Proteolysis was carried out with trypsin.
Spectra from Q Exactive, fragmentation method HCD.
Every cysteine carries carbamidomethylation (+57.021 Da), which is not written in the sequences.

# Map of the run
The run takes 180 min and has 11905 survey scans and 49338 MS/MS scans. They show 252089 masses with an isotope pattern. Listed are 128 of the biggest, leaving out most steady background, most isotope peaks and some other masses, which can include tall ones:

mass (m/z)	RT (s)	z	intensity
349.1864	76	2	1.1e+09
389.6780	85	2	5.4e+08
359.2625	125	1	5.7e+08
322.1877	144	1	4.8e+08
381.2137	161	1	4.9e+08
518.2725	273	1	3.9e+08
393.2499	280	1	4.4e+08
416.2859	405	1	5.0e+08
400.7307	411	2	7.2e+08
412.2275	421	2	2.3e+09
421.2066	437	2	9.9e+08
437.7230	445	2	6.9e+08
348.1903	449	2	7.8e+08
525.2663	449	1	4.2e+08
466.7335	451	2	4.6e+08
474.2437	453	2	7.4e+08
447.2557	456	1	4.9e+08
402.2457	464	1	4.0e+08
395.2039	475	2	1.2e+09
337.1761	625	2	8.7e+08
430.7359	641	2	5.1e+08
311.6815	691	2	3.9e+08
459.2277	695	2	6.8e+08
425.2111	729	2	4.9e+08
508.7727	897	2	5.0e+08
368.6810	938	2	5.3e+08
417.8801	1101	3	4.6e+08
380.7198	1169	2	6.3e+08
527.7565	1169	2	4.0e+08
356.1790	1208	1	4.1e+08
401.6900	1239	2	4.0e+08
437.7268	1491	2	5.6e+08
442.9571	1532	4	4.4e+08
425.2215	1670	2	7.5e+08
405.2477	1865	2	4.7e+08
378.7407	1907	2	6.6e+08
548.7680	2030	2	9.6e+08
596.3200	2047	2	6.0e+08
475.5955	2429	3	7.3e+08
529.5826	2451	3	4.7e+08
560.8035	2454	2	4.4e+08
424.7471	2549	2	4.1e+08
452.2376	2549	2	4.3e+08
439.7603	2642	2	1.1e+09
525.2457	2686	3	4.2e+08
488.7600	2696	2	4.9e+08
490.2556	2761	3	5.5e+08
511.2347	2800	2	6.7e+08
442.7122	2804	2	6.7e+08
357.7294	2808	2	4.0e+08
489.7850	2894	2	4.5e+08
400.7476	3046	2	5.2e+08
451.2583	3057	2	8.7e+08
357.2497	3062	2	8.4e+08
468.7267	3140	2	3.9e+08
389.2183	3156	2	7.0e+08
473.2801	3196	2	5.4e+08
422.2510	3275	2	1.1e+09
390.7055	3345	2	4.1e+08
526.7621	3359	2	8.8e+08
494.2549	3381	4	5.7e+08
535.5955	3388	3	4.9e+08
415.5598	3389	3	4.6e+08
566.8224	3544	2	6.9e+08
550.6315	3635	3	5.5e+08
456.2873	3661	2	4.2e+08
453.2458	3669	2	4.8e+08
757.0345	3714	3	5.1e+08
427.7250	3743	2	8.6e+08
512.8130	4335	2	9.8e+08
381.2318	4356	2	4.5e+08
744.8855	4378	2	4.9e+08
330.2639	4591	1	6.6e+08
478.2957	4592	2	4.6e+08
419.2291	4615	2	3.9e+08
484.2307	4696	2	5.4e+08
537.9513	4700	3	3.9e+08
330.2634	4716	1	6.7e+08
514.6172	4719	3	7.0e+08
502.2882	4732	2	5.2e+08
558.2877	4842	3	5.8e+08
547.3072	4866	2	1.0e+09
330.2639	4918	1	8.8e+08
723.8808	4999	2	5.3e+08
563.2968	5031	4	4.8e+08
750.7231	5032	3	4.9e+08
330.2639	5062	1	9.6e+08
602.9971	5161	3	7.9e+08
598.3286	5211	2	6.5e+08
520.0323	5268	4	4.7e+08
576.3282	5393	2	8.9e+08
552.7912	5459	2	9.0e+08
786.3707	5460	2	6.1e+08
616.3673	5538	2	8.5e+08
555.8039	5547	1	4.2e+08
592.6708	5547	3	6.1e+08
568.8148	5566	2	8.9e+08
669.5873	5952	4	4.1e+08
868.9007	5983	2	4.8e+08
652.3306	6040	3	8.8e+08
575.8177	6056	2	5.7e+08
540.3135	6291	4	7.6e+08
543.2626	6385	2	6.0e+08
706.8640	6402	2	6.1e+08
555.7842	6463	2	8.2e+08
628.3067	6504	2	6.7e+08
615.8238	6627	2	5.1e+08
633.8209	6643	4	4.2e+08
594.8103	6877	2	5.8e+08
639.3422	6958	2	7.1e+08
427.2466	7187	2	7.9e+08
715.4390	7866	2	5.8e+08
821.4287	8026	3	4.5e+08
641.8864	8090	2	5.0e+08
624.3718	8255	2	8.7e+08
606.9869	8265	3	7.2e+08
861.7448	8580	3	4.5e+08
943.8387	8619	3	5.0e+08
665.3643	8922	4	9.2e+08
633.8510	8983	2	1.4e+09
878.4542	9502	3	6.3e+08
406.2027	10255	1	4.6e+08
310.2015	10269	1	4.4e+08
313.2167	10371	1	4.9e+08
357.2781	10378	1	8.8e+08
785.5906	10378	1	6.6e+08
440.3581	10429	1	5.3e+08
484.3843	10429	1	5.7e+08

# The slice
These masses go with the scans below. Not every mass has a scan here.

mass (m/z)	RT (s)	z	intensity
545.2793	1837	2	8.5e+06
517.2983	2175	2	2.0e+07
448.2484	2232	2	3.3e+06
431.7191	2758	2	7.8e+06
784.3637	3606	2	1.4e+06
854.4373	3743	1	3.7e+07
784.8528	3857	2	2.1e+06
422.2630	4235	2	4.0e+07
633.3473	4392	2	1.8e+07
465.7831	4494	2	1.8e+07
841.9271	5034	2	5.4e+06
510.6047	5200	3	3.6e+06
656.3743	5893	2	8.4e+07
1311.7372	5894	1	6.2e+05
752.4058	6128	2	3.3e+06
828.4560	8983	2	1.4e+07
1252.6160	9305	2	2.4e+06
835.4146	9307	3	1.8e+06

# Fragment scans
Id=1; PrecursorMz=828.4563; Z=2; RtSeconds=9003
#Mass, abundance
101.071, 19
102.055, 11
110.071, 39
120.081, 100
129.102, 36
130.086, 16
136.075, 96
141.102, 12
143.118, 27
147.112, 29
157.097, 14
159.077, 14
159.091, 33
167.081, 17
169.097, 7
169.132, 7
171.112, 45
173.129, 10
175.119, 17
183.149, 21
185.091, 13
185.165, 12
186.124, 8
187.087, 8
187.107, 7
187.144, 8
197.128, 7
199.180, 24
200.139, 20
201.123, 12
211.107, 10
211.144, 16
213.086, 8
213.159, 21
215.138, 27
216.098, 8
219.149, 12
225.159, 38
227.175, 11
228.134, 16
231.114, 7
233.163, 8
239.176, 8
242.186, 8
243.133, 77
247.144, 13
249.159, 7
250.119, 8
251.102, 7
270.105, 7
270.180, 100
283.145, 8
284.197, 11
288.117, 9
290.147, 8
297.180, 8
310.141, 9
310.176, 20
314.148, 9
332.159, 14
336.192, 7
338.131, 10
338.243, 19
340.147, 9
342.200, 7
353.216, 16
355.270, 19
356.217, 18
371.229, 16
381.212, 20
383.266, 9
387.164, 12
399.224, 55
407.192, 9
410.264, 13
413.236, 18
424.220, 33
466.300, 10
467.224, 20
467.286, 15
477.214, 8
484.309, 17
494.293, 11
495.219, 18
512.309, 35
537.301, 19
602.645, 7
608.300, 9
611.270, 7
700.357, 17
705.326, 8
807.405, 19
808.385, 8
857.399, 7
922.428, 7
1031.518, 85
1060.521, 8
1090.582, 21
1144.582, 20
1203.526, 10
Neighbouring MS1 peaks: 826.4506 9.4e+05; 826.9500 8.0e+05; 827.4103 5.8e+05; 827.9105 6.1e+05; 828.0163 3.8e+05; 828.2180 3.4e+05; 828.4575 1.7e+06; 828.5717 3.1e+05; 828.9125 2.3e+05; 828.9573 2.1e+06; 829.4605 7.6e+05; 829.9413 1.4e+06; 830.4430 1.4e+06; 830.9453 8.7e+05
Labelled peaks: 102.055 -> Imm-E, 120.081 -> Imm-F, 129.102 -> y1-H2O, 130.086 -> y1-NH3, 136.075 -> Imm-Y, 143.118 -> a2, 147.112 -> y1, 171.112 -> b2, 242.186 -> a3, 270.180 -> b3, 310.176 -> y2, 314.148 -> internal PSF-H2O, 332.159 -> internal PSF, 342.200 -> internal VLE, 355.270 -> a4, 356.217 -> internal LEI, 383.266 -> b4, 399.224 -> internal GVLE, 407.192 -> y3-NH3, 424.220 -> y3, 484.309 -> a5, 494.293 -> b5-H2O, 495.219 -> internal PSFY, 512.309 -> b5, 537.301 -> y4, 700.357 -> y5, 1031.518 -> y8, 1144.582 -> y9
Possible identities:
1. IGVLEIPSFYLNYK, 99%

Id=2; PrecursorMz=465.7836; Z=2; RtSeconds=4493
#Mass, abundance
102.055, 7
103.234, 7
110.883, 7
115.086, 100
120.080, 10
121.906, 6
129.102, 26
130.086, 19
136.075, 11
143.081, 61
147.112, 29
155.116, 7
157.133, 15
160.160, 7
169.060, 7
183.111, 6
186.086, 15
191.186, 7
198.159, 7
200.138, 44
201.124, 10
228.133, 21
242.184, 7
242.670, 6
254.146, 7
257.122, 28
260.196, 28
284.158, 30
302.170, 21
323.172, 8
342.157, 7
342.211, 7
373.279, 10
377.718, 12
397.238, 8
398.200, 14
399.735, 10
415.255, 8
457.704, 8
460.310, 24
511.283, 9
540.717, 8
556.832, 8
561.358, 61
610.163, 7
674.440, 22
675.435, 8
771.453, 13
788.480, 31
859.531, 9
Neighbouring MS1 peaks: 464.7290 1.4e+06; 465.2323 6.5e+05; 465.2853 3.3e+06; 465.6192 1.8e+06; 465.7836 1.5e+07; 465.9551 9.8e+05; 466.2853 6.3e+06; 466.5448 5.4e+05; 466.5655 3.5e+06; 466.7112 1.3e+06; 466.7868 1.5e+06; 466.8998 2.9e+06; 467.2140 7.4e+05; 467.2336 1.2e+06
Labelled peaks: 115.086 -> a2, 129.102 -> y1-H2O, 130.086 -> y1-NH3, 143.081 -> b2, 147.112 -> y1, 183.111 -> internal SL-H2O, 186.086 -> internal AN, 200.138 -> internal NI-CO, 201.124 -> internal SL, 228.133 -> internal NI, 242.184 -> y2-H2O, 257.122 -> b3, 260.196 -> y2, 284.158 -> internal ITS-H2O, 302.170 -> internal ITS, 373.279 -> y3, 415.255 -> internal ITSL, 460.310 -> y4, 561.358 -> y5, 674.440 -> y6, 771.453 -> y7-NH3, 788.480 -> y7
Possible identities:
1. AANITSLLK, 99%

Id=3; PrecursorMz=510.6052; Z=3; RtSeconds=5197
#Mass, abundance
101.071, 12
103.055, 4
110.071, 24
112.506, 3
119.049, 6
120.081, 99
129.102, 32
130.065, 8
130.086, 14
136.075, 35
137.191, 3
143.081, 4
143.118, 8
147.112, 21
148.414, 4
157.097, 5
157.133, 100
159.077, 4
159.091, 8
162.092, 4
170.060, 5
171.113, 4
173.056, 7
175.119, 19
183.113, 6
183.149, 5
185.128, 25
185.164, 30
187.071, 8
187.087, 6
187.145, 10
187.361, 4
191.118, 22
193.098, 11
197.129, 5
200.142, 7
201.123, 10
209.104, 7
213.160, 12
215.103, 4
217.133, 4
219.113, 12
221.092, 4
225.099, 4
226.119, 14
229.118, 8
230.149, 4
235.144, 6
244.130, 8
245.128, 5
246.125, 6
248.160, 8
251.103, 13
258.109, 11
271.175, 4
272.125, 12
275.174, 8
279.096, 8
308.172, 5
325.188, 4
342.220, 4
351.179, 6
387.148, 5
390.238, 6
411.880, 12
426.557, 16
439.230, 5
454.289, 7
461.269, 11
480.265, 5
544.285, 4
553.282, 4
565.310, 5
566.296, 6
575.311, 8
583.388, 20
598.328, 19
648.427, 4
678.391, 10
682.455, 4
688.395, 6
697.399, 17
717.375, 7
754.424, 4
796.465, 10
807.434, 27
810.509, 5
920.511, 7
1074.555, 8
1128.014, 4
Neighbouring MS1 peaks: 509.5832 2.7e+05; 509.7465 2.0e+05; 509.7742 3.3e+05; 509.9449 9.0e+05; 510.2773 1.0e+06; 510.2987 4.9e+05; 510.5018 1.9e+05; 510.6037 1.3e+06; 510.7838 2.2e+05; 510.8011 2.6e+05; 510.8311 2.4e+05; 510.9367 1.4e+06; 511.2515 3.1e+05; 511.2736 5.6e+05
Labelled peaks: 110.071 -> Imm-H, 129.102 -> y1-H2O, 130.086 -> y1-NH3, 136.075 -> Imm-Y, 147.112 -> y1, 157.133 -> a2, 185.128 -> b2, 226.119 -> internal AAT-H2O, 230.149 -> y2-H2O, 244.130 -> internal AAT, 248.160 -> y2, 272.125 -> internal DGV, 308.172 -> internal VHA, 351.179 -> internal HAAA, 387.148 -> internal DGVD, 390.238 -> y4, 461.269 -> y5, 480.265 -> y9 2+, 598.328 -> y6, 697.399 -> y7, 796.465 -> y8, 1074.555 -> y10
Possible identities:
1. ALDGVDYVVHAAATK, 99%

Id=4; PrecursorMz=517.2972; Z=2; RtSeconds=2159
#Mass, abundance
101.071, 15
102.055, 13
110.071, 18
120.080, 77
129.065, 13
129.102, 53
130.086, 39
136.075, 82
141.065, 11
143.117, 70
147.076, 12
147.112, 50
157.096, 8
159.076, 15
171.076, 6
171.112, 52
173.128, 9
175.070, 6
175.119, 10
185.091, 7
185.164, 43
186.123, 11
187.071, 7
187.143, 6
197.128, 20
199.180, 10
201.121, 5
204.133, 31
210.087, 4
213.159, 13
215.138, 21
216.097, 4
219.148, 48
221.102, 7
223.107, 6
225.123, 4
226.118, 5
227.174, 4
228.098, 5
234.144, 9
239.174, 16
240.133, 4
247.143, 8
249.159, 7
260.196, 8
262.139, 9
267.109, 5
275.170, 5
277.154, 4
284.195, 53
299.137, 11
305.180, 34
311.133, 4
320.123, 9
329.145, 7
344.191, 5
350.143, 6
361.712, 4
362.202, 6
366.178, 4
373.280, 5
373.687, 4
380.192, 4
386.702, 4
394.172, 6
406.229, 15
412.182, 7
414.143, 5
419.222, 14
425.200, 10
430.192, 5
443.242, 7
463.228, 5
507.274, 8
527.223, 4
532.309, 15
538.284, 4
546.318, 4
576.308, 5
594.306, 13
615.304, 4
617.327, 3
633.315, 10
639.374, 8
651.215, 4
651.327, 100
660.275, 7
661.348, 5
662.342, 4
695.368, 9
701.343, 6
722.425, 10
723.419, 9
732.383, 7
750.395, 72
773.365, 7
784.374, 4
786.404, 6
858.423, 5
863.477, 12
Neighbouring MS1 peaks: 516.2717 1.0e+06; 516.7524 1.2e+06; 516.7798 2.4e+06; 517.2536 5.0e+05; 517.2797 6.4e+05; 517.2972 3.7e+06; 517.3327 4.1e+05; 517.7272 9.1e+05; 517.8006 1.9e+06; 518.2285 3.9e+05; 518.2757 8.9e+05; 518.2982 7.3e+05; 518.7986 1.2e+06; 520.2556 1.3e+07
Labelled peaks: 129.102 -> y1-H2O, 130.086 -> y1-NH3, 143.117 -> a2, 147.112 -> y1, 171.112 -> b2, 186.123 -> y2-H2O, 204.133 -> y2, 284.195 -> b3, 305.180 -> y3, 406.229 -> y4, 507.274 -> y5, 594.306 -> y6, 633.315 -> y7-H2O, 651.327 -> y7, 732.383 -> y8-H2O, 750.395 -> y8, 863.477 -> y9
Possible identities:
1. GLIVGSTTTGK, 99%

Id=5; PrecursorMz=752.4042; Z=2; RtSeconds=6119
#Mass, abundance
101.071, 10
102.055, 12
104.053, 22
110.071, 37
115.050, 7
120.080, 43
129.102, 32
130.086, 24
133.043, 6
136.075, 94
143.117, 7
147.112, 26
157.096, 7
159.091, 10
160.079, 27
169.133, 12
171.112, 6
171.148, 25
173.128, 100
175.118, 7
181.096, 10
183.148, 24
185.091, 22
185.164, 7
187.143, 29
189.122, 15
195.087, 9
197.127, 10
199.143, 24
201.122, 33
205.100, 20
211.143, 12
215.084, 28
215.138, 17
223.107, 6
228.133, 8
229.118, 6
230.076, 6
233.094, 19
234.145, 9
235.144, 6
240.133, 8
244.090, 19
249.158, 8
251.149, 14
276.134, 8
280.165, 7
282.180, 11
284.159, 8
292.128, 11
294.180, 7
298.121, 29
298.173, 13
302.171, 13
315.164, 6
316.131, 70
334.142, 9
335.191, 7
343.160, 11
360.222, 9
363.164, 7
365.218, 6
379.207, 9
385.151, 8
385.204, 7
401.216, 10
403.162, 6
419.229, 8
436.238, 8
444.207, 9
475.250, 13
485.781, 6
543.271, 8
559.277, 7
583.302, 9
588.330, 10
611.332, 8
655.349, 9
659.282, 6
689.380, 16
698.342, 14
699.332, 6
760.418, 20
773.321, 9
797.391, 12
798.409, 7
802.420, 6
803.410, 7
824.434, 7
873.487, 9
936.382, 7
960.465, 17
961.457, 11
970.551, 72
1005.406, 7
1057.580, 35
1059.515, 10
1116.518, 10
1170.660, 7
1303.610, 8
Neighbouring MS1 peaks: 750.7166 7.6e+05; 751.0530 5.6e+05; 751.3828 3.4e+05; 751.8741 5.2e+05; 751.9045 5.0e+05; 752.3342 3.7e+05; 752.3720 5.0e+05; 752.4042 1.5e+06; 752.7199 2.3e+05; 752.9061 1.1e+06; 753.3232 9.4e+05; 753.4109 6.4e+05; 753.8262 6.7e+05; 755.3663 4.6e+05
Labelled peaks: 104.053 -> Imm-M, 129.102 -> y1-H2O, 130.086 -> y1-NH3, 147.112 -> y1, 205.100 -> a2, 215.084 -> b2-H2O, 233.094 -> b2, 280.165 -> internal LSP-H2O, 282.180 -> internal PIA, 284.159 -> internal TLS-H2O, 298.173 -> internal LSP, 302.171 -> internal TLS, 316.131 -> b3-H2O, 334.142 -> b3, 343.160 -> internal LDN, 360.222 -> y3, 444.207 -> internal TLDN, 475.250 -> y4, 485.781 -> y9 2+, 588.330 -> y5, 689.380 -> y6, 760.418 -> y7, 970.551 -> y9, 1057.580 -> y10, 1170.660 -> y11
Possible identities:
1. MTTLSPIATLDNVK, 99%

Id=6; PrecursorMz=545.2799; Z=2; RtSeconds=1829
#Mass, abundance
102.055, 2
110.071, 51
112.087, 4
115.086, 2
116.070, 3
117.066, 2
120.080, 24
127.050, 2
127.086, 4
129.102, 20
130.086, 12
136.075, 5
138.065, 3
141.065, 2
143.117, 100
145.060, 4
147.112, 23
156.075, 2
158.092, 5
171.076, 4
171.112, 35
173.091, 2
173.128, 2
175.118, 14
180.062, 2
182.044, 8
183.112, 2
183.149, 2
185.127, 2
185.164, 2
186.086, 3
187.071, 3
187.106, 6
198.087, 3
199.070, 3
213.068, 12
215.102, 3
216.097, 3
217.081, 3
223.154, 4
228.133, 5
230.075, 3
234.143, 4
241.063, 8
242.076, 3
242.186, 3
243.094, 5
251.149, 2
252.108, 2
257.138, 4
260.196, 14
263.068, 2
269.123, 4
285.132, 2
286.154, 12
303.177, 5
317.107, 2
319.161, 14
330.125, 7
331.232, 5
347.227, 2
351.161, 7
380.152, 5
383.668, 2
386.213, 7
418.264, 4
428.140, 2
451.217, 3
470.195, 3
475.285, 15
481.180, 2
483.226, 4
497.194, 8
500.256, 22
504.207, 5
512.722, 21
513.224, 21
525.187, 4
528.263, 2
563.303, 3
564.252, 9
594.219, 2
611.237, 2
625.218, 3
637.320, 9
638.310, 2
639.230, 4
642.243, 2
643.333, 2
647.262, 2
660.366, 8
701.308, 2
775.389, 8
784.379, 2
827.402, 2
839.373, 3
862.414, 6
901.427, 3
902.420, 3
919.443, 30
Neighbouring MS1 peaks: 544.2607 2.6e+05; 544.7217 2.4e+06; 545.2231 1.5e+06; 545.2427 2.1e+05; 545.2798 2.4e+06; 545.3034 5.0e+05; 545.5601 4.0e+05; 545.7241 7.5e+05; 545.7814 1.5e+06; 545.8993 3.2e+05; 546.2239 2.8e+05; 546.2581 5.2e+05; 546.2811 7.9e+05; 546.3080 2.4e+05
Labelled peaks: 129.102 -> y1-H2O, 130.086 -> y1-NH3, 143.117 -> a2, 147.112 -> y1, 171.112 -> b2, 198.087 -> internal AGS-H2O, 216.097 -> internal AGS, 228.133 -> b3, 242.186 -> y2-H2O, 260.196 -> y2, 317.107 -> internal SDN, 331.232 -> y3, 418.264 -> y4, 451.217 -> y10-H2O 2+, 475.285 -> y5, 643.333 -> y7-NH3, 660.366 -> y7, 775.389 -> y8, 862.414 -> y9, 901.427 -> y10-H2O, 902.420 -> y10-NH3, 919.443 -> y10
Possible identities:
1. GLGSDNAGSALK, 99%

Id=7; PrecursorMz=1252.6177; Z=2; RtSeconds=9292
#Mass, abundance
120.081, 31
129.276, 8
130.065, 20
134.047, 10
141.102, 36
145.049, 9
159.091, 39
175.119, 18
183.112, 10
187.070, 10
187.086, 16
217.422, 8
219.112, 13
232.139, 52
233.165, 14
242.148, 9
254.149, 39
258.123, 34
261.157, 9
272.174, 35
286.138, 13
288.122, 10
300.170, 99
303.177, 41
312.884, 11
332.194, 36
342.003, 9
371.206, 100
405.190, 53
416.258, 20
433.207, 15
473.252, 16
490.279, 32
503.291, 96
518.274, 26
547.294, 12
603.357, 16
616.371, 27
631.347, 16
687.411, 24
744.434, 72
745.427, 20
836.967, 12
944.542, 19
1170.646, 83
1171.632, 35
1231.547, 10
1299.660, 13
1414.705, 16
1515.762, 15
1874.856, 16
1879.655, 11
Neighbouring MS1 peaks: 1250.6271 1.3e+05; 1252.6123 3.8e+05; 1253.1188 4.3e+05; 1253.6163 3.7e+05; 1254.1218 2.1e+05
Labelled peaks: 120.081 -> Imm-F, 159.091 -> Imm-W, 175.119 -> y1, 187.070 -> internal GE, 219.112 -> internal AF, 232.139 -> y2, 233.165 -> internal FL-CO, 242.148 -> internal LGA, 258.123 -> internal WA, 261.157 -> internal FL, 272.174 -> a2, 286.138 -> internal LGD, 300.170 -> b2, 303.177 -> y3, 332.194 -> internal AFL, 371.206 -> b3, 405.190 -> internal WAF, 416.258 -> y4, 433.207 -> internal FLGD, 490.279 -> a4, 503.291 -> y5, 518.274 -> b4, 616.371 -> y6, 631.347 -> b5, 687.411 -> y7, 744.434 -> y8, 944.542 -> y10, 1170.646 -> y12, 1414.705 -> y14, 1515.762 -> y15
Possible identities:
1. IWAFLGDGETDEPESLGAISLAGR, 99%

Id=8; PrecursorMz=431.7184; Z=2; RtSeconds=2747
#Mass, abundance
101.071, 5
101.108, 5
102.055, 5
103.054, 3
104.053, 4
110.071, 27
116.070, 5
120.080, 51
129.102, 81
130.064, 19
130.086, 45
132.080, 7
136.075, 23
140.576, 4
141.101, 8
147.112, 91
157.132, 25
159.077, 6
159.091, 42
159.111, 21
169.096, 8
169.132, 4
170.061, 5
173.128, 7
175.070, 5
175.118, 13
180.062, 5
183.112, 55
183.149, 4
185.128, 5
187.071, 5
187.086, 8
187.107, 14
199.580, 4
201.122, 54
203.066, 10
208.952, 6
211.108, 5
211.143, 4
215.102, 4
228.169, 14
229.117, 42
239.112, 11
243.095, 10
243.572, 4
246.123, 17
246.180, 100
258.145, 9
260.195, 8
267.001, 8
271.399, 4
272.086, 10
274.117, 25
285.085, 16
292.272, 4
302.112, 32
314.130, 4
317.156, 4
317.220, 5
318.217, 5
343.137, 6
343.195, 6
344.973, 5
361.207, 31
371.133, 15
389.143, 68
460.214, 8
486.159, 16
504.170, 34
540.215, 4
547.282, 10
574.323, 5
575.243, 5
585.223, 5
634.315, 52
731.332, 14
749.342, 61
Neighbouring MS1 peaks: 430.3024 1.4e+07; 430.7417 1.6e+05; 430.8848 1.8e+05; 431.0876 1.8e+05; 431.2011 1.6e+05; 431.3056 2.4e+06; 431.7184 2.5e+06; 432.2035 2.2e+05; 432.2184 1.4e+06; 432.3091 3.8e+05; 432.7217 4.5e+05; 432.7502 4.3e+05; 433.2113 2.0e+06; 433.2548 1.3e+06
Labelled peaks: 101.108 -> Imm-K, 129.102 -> y1-H2O, 130.086 -> y1-NH3, 147.112 -> y1, 159.091 -> Imm-W, 175.070 -> internal DS-CO, 187.107 -> internal DV-CO, 201.122 -> a2, 203.066 -> internal DS, 211.108 -> b2-H2O, 215.102 -> internal DV, 228.169 -> y2-H2O, 229.117 -> b2, 246.123 -> internal SW-CO, 246.180 -> y2, 274.117 -> internal SW, 302.112 -> internal WD, 343.195 -> y3-H2O, 361.207 -> y3, 371.133 -> internal DSW-H2O, 389.143 -> internal DSW, 504.170 -> internal DSWD, 547.282 -> y4, 634.315 -> y5, 731.332 -> y6-H2O, 749.342 -> y6
Possible identities:
1. LDSWDVK, 99%

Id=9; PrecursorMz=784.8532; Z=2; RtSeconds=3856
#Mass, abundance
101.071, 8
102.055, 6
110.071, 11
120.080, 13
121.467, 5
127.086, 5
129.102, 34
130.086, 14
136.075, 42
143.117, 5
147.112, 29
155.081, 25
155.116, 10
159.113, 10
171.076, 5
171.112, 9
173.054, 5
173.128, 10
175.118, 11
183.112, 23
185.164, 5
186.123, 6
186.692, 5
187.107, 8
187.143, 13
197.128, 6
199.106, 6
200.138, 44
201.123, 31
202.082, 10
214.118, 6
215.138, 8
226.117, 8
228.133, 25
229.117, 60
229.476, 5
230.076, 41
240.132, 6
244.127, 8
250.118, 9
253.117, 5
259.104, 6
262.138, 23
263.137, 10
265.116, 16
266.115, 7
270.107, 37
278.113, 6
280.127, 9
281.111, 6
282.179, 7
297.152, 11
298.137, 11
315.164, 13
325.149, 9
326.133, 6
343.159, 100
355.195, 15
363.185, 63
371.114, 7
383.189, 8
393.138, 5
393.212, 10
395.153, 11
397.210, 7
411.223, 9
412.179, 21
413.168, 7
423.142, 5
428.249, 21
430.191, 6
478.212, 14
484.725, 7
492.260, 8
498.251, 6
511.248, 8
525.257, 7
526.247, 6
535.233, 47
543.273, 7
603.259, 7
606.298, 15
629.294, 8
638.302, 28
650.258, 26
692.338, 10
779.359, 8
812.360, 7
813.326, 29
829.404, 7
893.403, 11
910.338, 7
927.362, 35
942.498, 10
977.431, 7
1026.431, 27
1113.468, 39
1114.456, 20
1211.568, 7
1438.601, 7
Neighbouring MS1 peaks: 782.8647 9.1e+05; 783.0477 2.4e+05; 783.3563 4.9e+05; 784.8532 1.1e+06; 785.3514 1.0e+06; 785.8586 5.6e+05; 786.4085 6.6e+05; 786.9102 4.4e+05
Labelled peaks: 129.102 -> y1-H2O, 130.086 -> y1-NH3, 136.075 -> Imm-Y, 147.112 -> y1, 159.113 -> internal SV-CO, 173.054 -> internal DG, 186.123 -> internal VN-CO, 187.107 -> internal SV, 200.138 -> internal NL-CO, 201.123 -> a2, 202.082 -> internal DN-CO, 214.118 -> internal VN, 228.133 -> internal NL, 229.117 -> b2, 230.076 -> internal DN, 244.127 -> y2-H2O, 250.118 -> internal NY-CO, 262.138 -> y2, 278.113 -> internal NY, 315.164 -> a3, 325.149 -> b3-H2O, 326.133 -> b3-NH3, 343.159 -> b3, 363.185 -> y3, 393.138 -> internal NYD, 430.191 -> internal DNLS, 478.212 -> y4, 525.257 -> b5-H2O, 526.247 -> b5-NH3, 535.233 -> y5, 543.273 -> b5, 650.258 -> y6, 813.326 -> y7, 910.338 -> y8-NH3, 927.362 -> y8, 1026.431 -> y9, 1113.468 -> y10, 1438.601 -> y13-NH3
Possible identities:
1. IDNLSVNYDGN[Deamidated]TDK, 99%

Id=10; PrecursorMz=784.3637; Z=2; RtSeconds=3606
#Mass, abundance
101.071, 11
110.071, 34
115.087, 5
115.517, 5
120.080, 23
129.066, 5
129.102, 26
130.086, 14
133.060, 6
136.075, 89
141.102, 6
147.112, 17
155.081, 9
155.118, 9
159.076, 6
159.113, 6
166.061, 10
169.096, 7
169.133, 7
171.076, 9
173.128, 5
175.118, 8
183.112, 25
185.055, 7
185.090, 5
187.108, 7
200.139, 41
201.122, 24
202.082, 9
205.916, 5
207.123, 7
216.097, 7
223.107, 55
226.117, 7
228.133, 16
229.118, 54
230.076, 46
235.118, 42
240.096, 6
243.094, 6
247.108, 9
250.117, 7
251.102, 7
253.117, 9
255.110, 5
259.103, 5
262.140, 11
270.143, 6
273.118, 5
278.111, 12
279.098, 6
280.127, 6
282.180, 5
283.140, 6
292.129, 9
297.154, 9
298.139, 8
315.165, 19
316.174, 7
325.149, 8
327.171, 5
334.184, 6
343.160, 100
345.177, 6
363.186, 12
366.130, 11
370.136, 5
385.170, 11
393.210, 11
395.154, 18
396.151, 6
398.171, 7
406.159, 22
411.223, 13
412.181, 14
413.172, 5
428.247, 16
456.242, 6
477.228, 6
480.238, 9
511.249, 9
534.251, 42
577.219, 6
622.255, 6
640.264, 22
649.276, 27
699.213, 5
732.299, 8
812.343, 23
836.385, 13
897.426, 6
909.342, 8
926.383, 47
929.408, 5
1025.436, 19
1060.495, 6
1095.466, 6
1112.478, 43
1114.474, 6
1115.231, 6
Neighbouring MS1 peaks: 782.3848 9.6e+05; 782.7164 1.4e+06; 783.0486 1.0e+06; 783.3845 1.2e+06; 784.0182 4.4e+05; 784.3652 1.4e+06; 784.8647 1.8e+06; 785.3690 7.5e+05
Relative to scan 9, the neutral mass is about 0.98 Da lighter. Shared peaks include scan 9's b2, b3, y1, y2 and y3. Shifted by that mass: that scan's y4 to 477.228, y5 to 534.251, y6 to 649.276, y7 to 812.343, y8 to 926.383.
Labelled peaks: 129.102 -> y1-H2O, 130.086 -> y1-NH3, 136.075 -> Imm-Y, 147.112 -> y1, 159.113 -> internal SV-CO, 169.096 -> internal SV-H2O, 187.108 -> internal SV, 200.139 -> internal NL-CO, 201.122 -> a2, 202.082 -> internal DN-CO, 216.097 -> internal NT, 228.133 -> internal NL, 229.118 -> b2, 230.076 -> internal DN, 250.117 -> internal NY-CO, 251.102 -> internal YD-CO, 255.110 -> internal GNT-H2O, 262.140 -> y2, 273.118 -> internal GNT, 278.111 -> internal NY, 279.098 -> internal YD, 315.165 -> a3, 325.149 -> b3-H2O, 343.160 -> b3, 345.177 -> y3-H2O, 363.186 -> y3, 428.247 -> a4, 456.242 -> b4, 477.228 -> y4, 534.251 -> y5, 649.276 -> y6, 812.343 -> y7, 926.383 -> y8, 1095.466 -> y10-NH3, 1112.478 -> y10
Possible identities:
1. IDNLSVNYDGNTDK, 99%

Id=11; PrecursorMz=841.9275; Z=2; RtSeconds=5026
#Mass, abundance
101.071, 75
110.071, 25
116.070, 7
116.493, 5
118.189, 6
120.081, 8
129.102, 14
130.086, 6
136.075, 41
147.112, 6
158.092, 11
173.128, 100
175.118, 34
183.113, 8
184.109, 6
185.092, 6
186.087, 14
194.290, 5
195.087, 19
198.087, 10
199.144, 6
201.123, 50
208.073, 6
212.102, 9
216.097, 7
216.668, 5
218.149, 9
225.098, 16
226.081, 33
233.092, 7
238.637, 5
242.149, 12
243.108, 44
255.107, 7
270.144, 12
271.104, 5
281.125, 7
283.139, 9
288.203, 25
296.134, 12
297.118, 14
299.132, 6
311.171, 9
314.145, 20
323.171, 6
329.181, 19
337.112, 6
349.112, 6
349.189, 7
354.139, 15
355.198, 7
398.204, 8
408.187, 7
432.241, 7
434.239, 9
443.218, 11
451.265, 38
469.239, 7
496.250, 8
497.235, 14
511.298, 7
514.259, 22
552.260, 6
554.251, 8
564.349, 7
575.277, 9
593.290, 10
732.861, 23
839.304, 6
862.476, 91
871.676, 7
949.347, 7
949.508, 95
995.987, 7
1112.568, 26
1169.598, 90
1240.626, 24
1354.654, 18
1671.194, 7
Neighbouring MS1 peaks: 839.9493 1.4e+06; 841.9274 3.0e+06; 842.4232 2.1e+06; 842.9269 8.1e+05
Labelled peaks: 101.071 -> Imm-Q, 136.075 -> Imm-Y, 158.092 -> y1-NH3, 173.128 -> a2, 175.118 -> y1, 183.113 -> b2-H2O, 184.109 -> internal PN-CO, 185.092 -> internal SP, 186.087 -> internal NA, 201.123 -> b2, 212.102 -> internal PN, 242.149 -> internal LQ, 243.108 -> internal QN, 281.125 -> internal SPN-H2O, 288.203 -> y2, 299.132 -> internal SPN, 311.171 -> b3-H2O, 314.145 -> internal QNA, 329.181 -> b3, 434.239 -> y3-NH3, 451.265 -> y3, 496.250 -> b5-H2O, 497.235 -> b5-NH3, 514.259 -> b5, 554.251 -> b6-NH3, 564.349 -> y4, 575.277 -> internal PNSLY, 732.861 -> y13-H2O 2+, 862.476 -> y7, 949.508 -> y8, 1112.568 -> y9, 1169.598 -> y10, 1240.626 -> y11
Possible identities:
1. SLQNAGYSPNSLYLR, 99%

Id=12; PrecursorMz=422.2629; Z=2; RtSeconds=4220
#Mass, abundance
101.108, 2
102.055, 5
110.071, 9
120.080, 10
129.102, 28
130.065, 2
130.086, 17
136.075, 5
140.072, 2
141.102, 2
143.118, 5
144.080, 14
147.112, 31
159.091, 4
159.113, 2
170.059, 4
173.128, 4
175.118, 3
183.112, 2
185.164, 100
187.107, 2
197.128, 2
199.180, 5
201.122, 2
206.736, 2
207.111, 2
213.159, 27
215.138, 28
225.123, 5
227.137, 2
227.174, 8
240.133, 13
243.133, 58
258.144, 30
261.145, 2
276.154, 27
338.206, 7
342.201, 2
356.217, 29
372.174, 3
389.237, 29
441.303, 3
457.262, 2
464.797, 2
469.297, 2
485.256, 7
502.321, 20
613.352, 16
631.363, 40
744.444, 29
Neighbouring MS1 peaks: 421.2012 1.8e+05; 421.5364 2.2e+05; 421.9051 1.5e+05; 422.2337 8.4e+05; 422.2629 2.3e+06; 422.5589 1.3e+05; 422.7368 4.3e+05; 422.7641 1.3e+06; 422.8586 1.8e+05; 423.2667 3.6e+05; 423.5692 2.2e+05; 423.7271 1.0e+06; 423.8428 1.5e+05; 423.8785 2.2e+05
Labelled peaks: 101.108 -> Imm-K, 102.055 -> Imm-E, 129.102 -> y1-H2O, 130.086 -> y1-NH3, 147.112 -> y1, 185.164 -> a2, 199.180 -> internal LL-CO, 213.159 -> b2, 215.138 -> internal LE-CO, 225.123 -> internal LE-H2O, 227.174 -> internal LL, 243.133 -> internal LE, 258.144 -> y2-H2O, 276.154 -> y2, 338.206 -> internal LEL-H2O, 342.201 -> b3, 356.217 -> internal LEL, 389.237 -> y3, 469.297 -> internal LELL, 485.256 -> internal ELLE, 502.321 -> y4, 613.352 -> y5-H2O, 631.363 -> y5, 744.444 -> y6
Possible identities:
1. VLELLEK, 50%
2. VIELLEK, 50%
I/L variants: identical fragment masses.

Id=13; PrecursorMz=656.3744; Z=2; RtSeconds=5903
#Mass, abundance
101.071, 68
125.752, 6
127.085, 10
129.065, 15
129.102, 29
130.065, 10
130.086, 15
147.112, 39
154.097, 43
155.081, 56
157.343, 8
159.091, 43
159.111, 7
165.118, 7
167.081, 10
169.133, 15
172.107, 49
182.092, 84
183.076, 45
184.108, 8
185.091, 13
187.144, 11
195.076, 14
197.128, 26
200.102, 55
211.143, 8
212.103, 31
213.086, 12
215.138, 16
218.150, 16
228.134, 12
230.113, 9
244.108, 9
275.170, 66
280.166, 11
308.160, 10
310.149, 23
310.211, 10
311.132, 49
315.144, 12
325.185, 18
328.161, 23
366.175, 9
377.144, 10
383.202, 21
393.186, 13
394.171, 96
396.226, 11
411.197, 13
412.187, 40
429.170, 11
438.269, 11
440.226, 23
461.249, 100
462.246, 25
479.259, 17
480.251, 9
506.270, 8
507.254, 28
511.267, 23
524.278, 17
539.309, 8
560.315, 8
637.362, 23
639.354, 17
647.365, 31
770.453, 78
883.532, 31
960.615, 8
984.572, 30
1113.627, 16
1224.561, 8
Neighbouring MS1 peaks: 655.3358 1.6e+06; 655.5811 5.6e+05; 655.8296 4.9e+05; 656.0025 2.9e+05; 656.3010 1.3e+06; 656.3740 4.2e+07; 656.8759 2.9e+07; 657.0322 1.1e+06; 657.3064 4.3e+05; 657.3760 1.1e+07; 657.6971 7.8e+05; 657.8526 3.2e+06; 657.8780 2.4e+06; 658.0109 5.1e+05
Labelled peaks: 101.071 -> a1, 129.065 -> internal GA, 129.102 -> y1-H2O, 130.086 -> y1-NH3, 147.112 -> y1, 159.091 -> Imm-W, 169.133 -> internal PV-CO, 172.107 -> a2, 182.092 -> b2-H2O, 183.076 -> b2-NH3, 187.144 -> internal TL-CO, 197.128 -> internal PV, 200.102 -> b2, 211.143 -> internal LP, 212.103 -> internal QT-H2O, 215.138 -> internal TL, 218.150 -> y2, 230.113 -> internal QT, 244.108 -> internal WG, 275.170 -> y3, 310.149 -> b3-H2O, 310.211 -> internal LPV, 311.132 -> b3-NH3, 315.144 -> internal WGA, 328.161 -> b3, 411.197 -> b4-H2O, 440.226 -> internal PVWG, 461.249 -> y4, 511.267 -> internal PVWGA, 524.278 -> b5-H2O, 560.315 -> y5, 637.362 -> b6-H2O, 647.365 -> p-H2O 2+, 770.453 -> y7, 883.532 -> y8
Possible identities:
1. QAQTLLPVWGAK, 99%

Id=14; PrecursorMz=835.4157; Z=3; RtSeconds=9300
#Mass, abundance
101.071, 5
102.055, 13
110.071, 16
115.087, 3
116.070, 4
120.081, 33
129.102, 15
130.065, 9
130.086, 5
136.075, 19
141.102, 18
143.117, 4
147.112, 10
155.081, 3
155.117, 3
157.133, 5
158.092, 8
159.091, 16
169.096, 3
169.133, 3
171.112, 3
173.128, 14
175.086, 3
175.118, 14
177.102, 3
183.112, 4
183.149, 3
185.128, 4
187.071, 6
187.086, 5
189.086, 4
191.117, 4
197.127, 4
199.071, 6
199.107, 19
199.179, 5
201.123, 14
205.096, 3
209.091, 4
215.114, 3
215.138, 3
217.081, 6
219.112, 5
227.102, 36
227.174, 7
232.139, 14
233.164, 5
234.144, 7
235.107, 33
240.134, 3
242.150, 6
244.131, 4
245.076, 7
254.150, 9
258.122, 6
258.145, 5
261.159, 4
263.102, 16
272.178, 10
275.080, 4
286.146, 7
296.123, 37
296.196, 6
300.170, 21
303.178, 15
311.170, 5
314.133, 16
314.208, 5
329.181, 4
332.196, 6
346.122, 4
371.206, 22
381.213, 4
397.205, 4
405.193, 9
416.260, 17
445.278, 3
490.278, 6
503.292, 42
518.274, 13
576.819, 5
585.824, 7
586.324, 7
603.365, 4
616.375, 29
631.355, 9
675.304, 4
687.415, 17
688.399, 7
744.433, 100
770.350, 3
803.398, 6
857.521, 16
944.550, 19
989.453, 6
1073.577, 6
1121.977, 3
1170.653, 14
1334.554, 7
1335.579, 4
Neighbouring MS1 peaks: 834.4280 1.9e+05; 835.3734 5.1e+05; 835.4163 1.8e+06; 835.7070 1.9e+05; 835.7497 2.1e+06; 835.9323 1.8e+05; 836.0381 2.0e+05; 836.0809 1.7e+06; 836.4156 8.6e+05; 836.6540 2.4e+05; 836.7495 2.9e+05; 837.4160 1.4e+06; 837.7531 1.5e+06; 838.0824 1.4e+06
The same neutral mass as scan 7, in a different charge state and at about the same time. Shared peaks include that scan's y3, y4, y5, y6, y7, y8, y10 and y12.
Labelled peaks: 102.055 -> Imm-E, 120.081 -> Imm-F, 143.117 -> internal LG-CO, 157.133 -> internal AI-CO, 158.092 -> y1-NH3, 159.091 -> Imm-W, 171.112 -> internal LG, 173.128 -> internal SL-CO, 175.118 -> y1, 183.112 -> internal SL-H2O, 185.128 -> internal AI, 187.071 -> internal GE, 189.086 -> internal TD-CO, 191.117 -> internal AF-CO, 199.071 -> internal TD-H2O, 199.107 -> internal EP-CO, 201.123 -> internal SL, 209.091 -> internal EP-H2O, 215.114 -> y2-NH3, 217.081 -> internal TD, 219.112 -> internal AF, 227.102 -> internal EP, 232.139 -> y2, 233.164 -> internal FL-CO, 240.134 -> internal SLG-H2O, 242.150 -> internal LGA, 245.076 -> internal DE, 258.122 -> internal WA, 258.145 -> internal SLG, 261.159 -> internal FL, 272.178 -> a2, 296.123 -> internal PES-H2O, 296.196 -> internal ISL-H2O, 300.170 -> b2, 303.178 -> y3, 314.133 -> internal PES, 314.208 -> internal ISL, 329.181 -> internal SLGA, 332.196 -> internal AFL, 346.122 -> internal ETD, 371.206 -> b3, 405.193 -> internal WAF, 416.260 -> y4, 490.278 -> a4, 503.292 -> y5, 518.274 -> b4, 576.819 -> y12-H2O 2+, 585.824 -> y12 2+, 586.324 -> y12 2+ M+1, 603.365 -> a5, 616.375 -> y6, 631.355 -> b5, 687.415 -> y7, 744.433 -> y8, 803.398 -> b7, 857.521 -> y9, 944.550 -> y10, 1170.653 -> y12
Possible identities:
1. IWAFLGDGETDEPESLGAISLAGR, 99%

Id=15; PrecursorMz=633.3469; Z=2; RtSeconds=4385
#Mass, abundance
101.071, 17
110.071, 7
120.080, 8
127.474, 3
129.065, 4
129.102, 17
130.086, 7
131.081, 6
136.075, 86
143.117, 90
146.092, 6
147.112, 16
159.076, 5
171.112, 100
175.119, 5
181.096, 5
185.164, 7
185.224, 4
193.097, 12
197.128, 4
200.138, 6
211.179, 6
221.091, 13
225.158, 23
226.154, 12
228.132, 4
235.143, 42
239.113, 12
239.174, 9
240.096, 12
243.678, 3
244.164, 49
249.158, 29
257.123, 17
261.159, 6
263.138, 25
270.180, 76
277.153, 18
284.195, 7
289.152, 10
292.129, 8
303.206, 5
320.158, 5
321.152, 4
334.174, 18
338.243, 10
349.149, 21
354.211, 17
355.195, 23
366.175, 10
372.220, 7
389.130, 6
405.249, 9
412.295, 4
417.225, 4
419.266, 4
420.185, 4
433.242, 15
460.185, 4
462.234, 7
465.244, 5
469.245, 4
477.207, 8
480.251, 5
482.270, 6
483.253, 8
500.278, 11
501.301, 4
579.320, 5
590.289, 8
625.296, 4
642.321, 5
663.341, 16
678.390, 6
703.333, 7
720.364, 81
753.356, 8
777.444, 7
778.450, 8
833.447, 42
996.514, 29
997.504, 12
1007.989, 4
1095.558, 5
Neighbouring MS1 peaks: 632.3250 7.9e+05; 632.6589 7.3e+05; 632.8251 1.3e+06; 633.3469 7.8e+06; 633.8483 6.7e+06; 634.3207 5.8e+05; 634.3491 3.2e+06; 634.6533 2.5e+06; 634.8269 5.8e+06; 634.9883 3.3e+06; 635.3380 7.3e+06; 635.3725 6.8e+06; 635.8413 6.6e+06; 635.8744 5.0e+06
Labelled peaks: 101.071 -> Imm-Q, 129.102 -> y1-H2O, 130.086 -> y1-NH3, 136.075 -> Imm-Y, 143.117 -> a2, 147.112 -> y1, 171.112 -> b2, 193.097 -> internal GY-CO, 221.091 -> internal GY, 226.154 -> y2-H2O, 235.143 -> internal VY-CO, 244.164 -> y2, 249.158 -> internal YL-CO, 257.123 -> internal QQ, 263.138 -> internal VY, 270.180 -> b3, 277.153 -> internal YL, 292.129 -> internal YQ, 334.174 -> internal YLG, 349.149 -> internal GYQ, 354.211 -> y3-H2O, 355.195 -> y3-NH3, 372.220 -> y3, 405.249 -> a4, 417.225 -> y7 2+, 420.185 -> internal YQQ, 433.242 -> b4, 462.234 -> internal LGYQ, 477.207 -> internal GYQQ, 482.270 -> y4-H2O, 483.253 -> y4-NH3, 500.278 -> y4, 663.341 -> y5, 703.333 -> y6-NH3, 720.364 -> y6, 833.447 -> y7, 996.514 -> y8
Possible identities:
1. GIVYLGYQQPK, 99%

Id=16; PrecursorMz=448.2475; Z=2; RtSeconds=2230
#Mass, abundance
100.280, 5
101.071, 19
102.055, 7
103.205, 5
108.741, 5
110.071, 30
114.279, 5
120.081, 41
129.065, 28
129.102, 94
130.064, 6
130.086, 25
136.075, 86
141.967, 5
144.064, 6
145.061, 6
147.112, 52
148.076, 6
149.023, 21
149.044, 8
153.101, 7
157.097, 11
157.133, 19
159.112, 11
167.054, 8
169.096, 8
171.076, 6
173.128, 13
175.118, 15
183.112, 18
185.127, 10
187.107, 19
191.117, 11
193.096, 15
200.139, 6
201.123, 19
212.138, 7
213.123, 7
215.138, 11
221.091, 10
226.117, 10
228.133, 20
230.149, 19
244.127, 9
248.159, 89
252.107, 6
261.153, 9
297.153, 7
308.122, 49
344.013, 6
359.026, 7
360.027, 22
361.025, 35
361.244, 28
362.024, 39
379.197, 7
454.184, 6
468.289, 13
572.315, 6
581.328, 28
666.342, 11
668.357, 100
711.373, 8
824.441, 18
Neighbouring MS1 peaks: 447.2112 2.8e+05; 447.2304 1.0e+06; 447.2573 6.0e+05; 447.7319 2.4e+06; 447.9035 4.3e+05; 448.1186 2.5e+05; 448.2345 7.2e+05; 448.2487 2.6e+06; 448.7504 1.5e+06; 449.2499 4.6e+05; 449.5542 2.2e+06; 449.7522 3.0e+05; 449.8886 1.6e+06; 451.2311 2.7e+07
Labelled peaks: 101.071 -> a2, 129.065 -> b2, 129.102 -> y1-H2O, 130.086 -> y1-NH3, 136.075 -> Imm-Y, 145.061 -> internal SG, 147.112 -> y1, 157.097 -> internal GV, 159.112 -> internal VS-CO, 169.096 -> internal VS-H2O, 187.107 -> internal VS, 193.096 -> internal GY-CO, 200.139 -> a3, 215.138 -> internal IT, 221.091 -> internal GY, 226.117 -> internal GVS-H2O, 228.133 -> b3, 230.149 -> y2-H2O, 244.127 -> internal GVS, 248.159 -> y2, 297.153 -> b4-H2O, 308.122 -> internal SGY, 361.244 -> y3, 581.328 -> y5, 668.357 -> y6, 824.441 -> y8
Possible identities:
1. AGVSGYITK, 99%

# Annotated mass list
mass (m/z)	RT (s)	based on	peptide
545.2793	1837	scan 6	GLGSDNAGSALK
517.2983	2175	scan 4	GLIVGSTTTGK
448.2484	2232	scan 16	AGVSGYITK
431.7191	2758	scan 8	LDSWDVK
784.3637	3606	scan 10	IDNLSVNYDGNTDK
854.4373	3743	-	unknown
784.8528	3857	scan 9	IDNLSVNYDGN[Deamidated]TDK
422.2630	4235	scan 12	VLELLEK (I or L uncertain)
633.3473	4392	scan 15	GIVYLGYQQPK
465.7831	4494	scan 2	AANITSLLK
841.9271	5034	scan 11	SLQNAGYSPNSLYLR
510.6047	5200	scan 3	ALDGVDYVVHAAATK
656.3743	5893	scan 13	QAQTLLPVWGAK
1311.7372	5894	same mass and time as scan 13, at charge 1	QAQTLLPVWGAK
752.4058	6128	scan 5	MTTLSPIATLDNVK
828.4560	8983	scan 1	IGVLEIPSFYLNYK
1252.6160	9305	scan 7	IWAFLGDGETDEPESLGAISLAGR
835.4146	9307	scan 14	IWAFLGDGETDEPESLGAISLAGR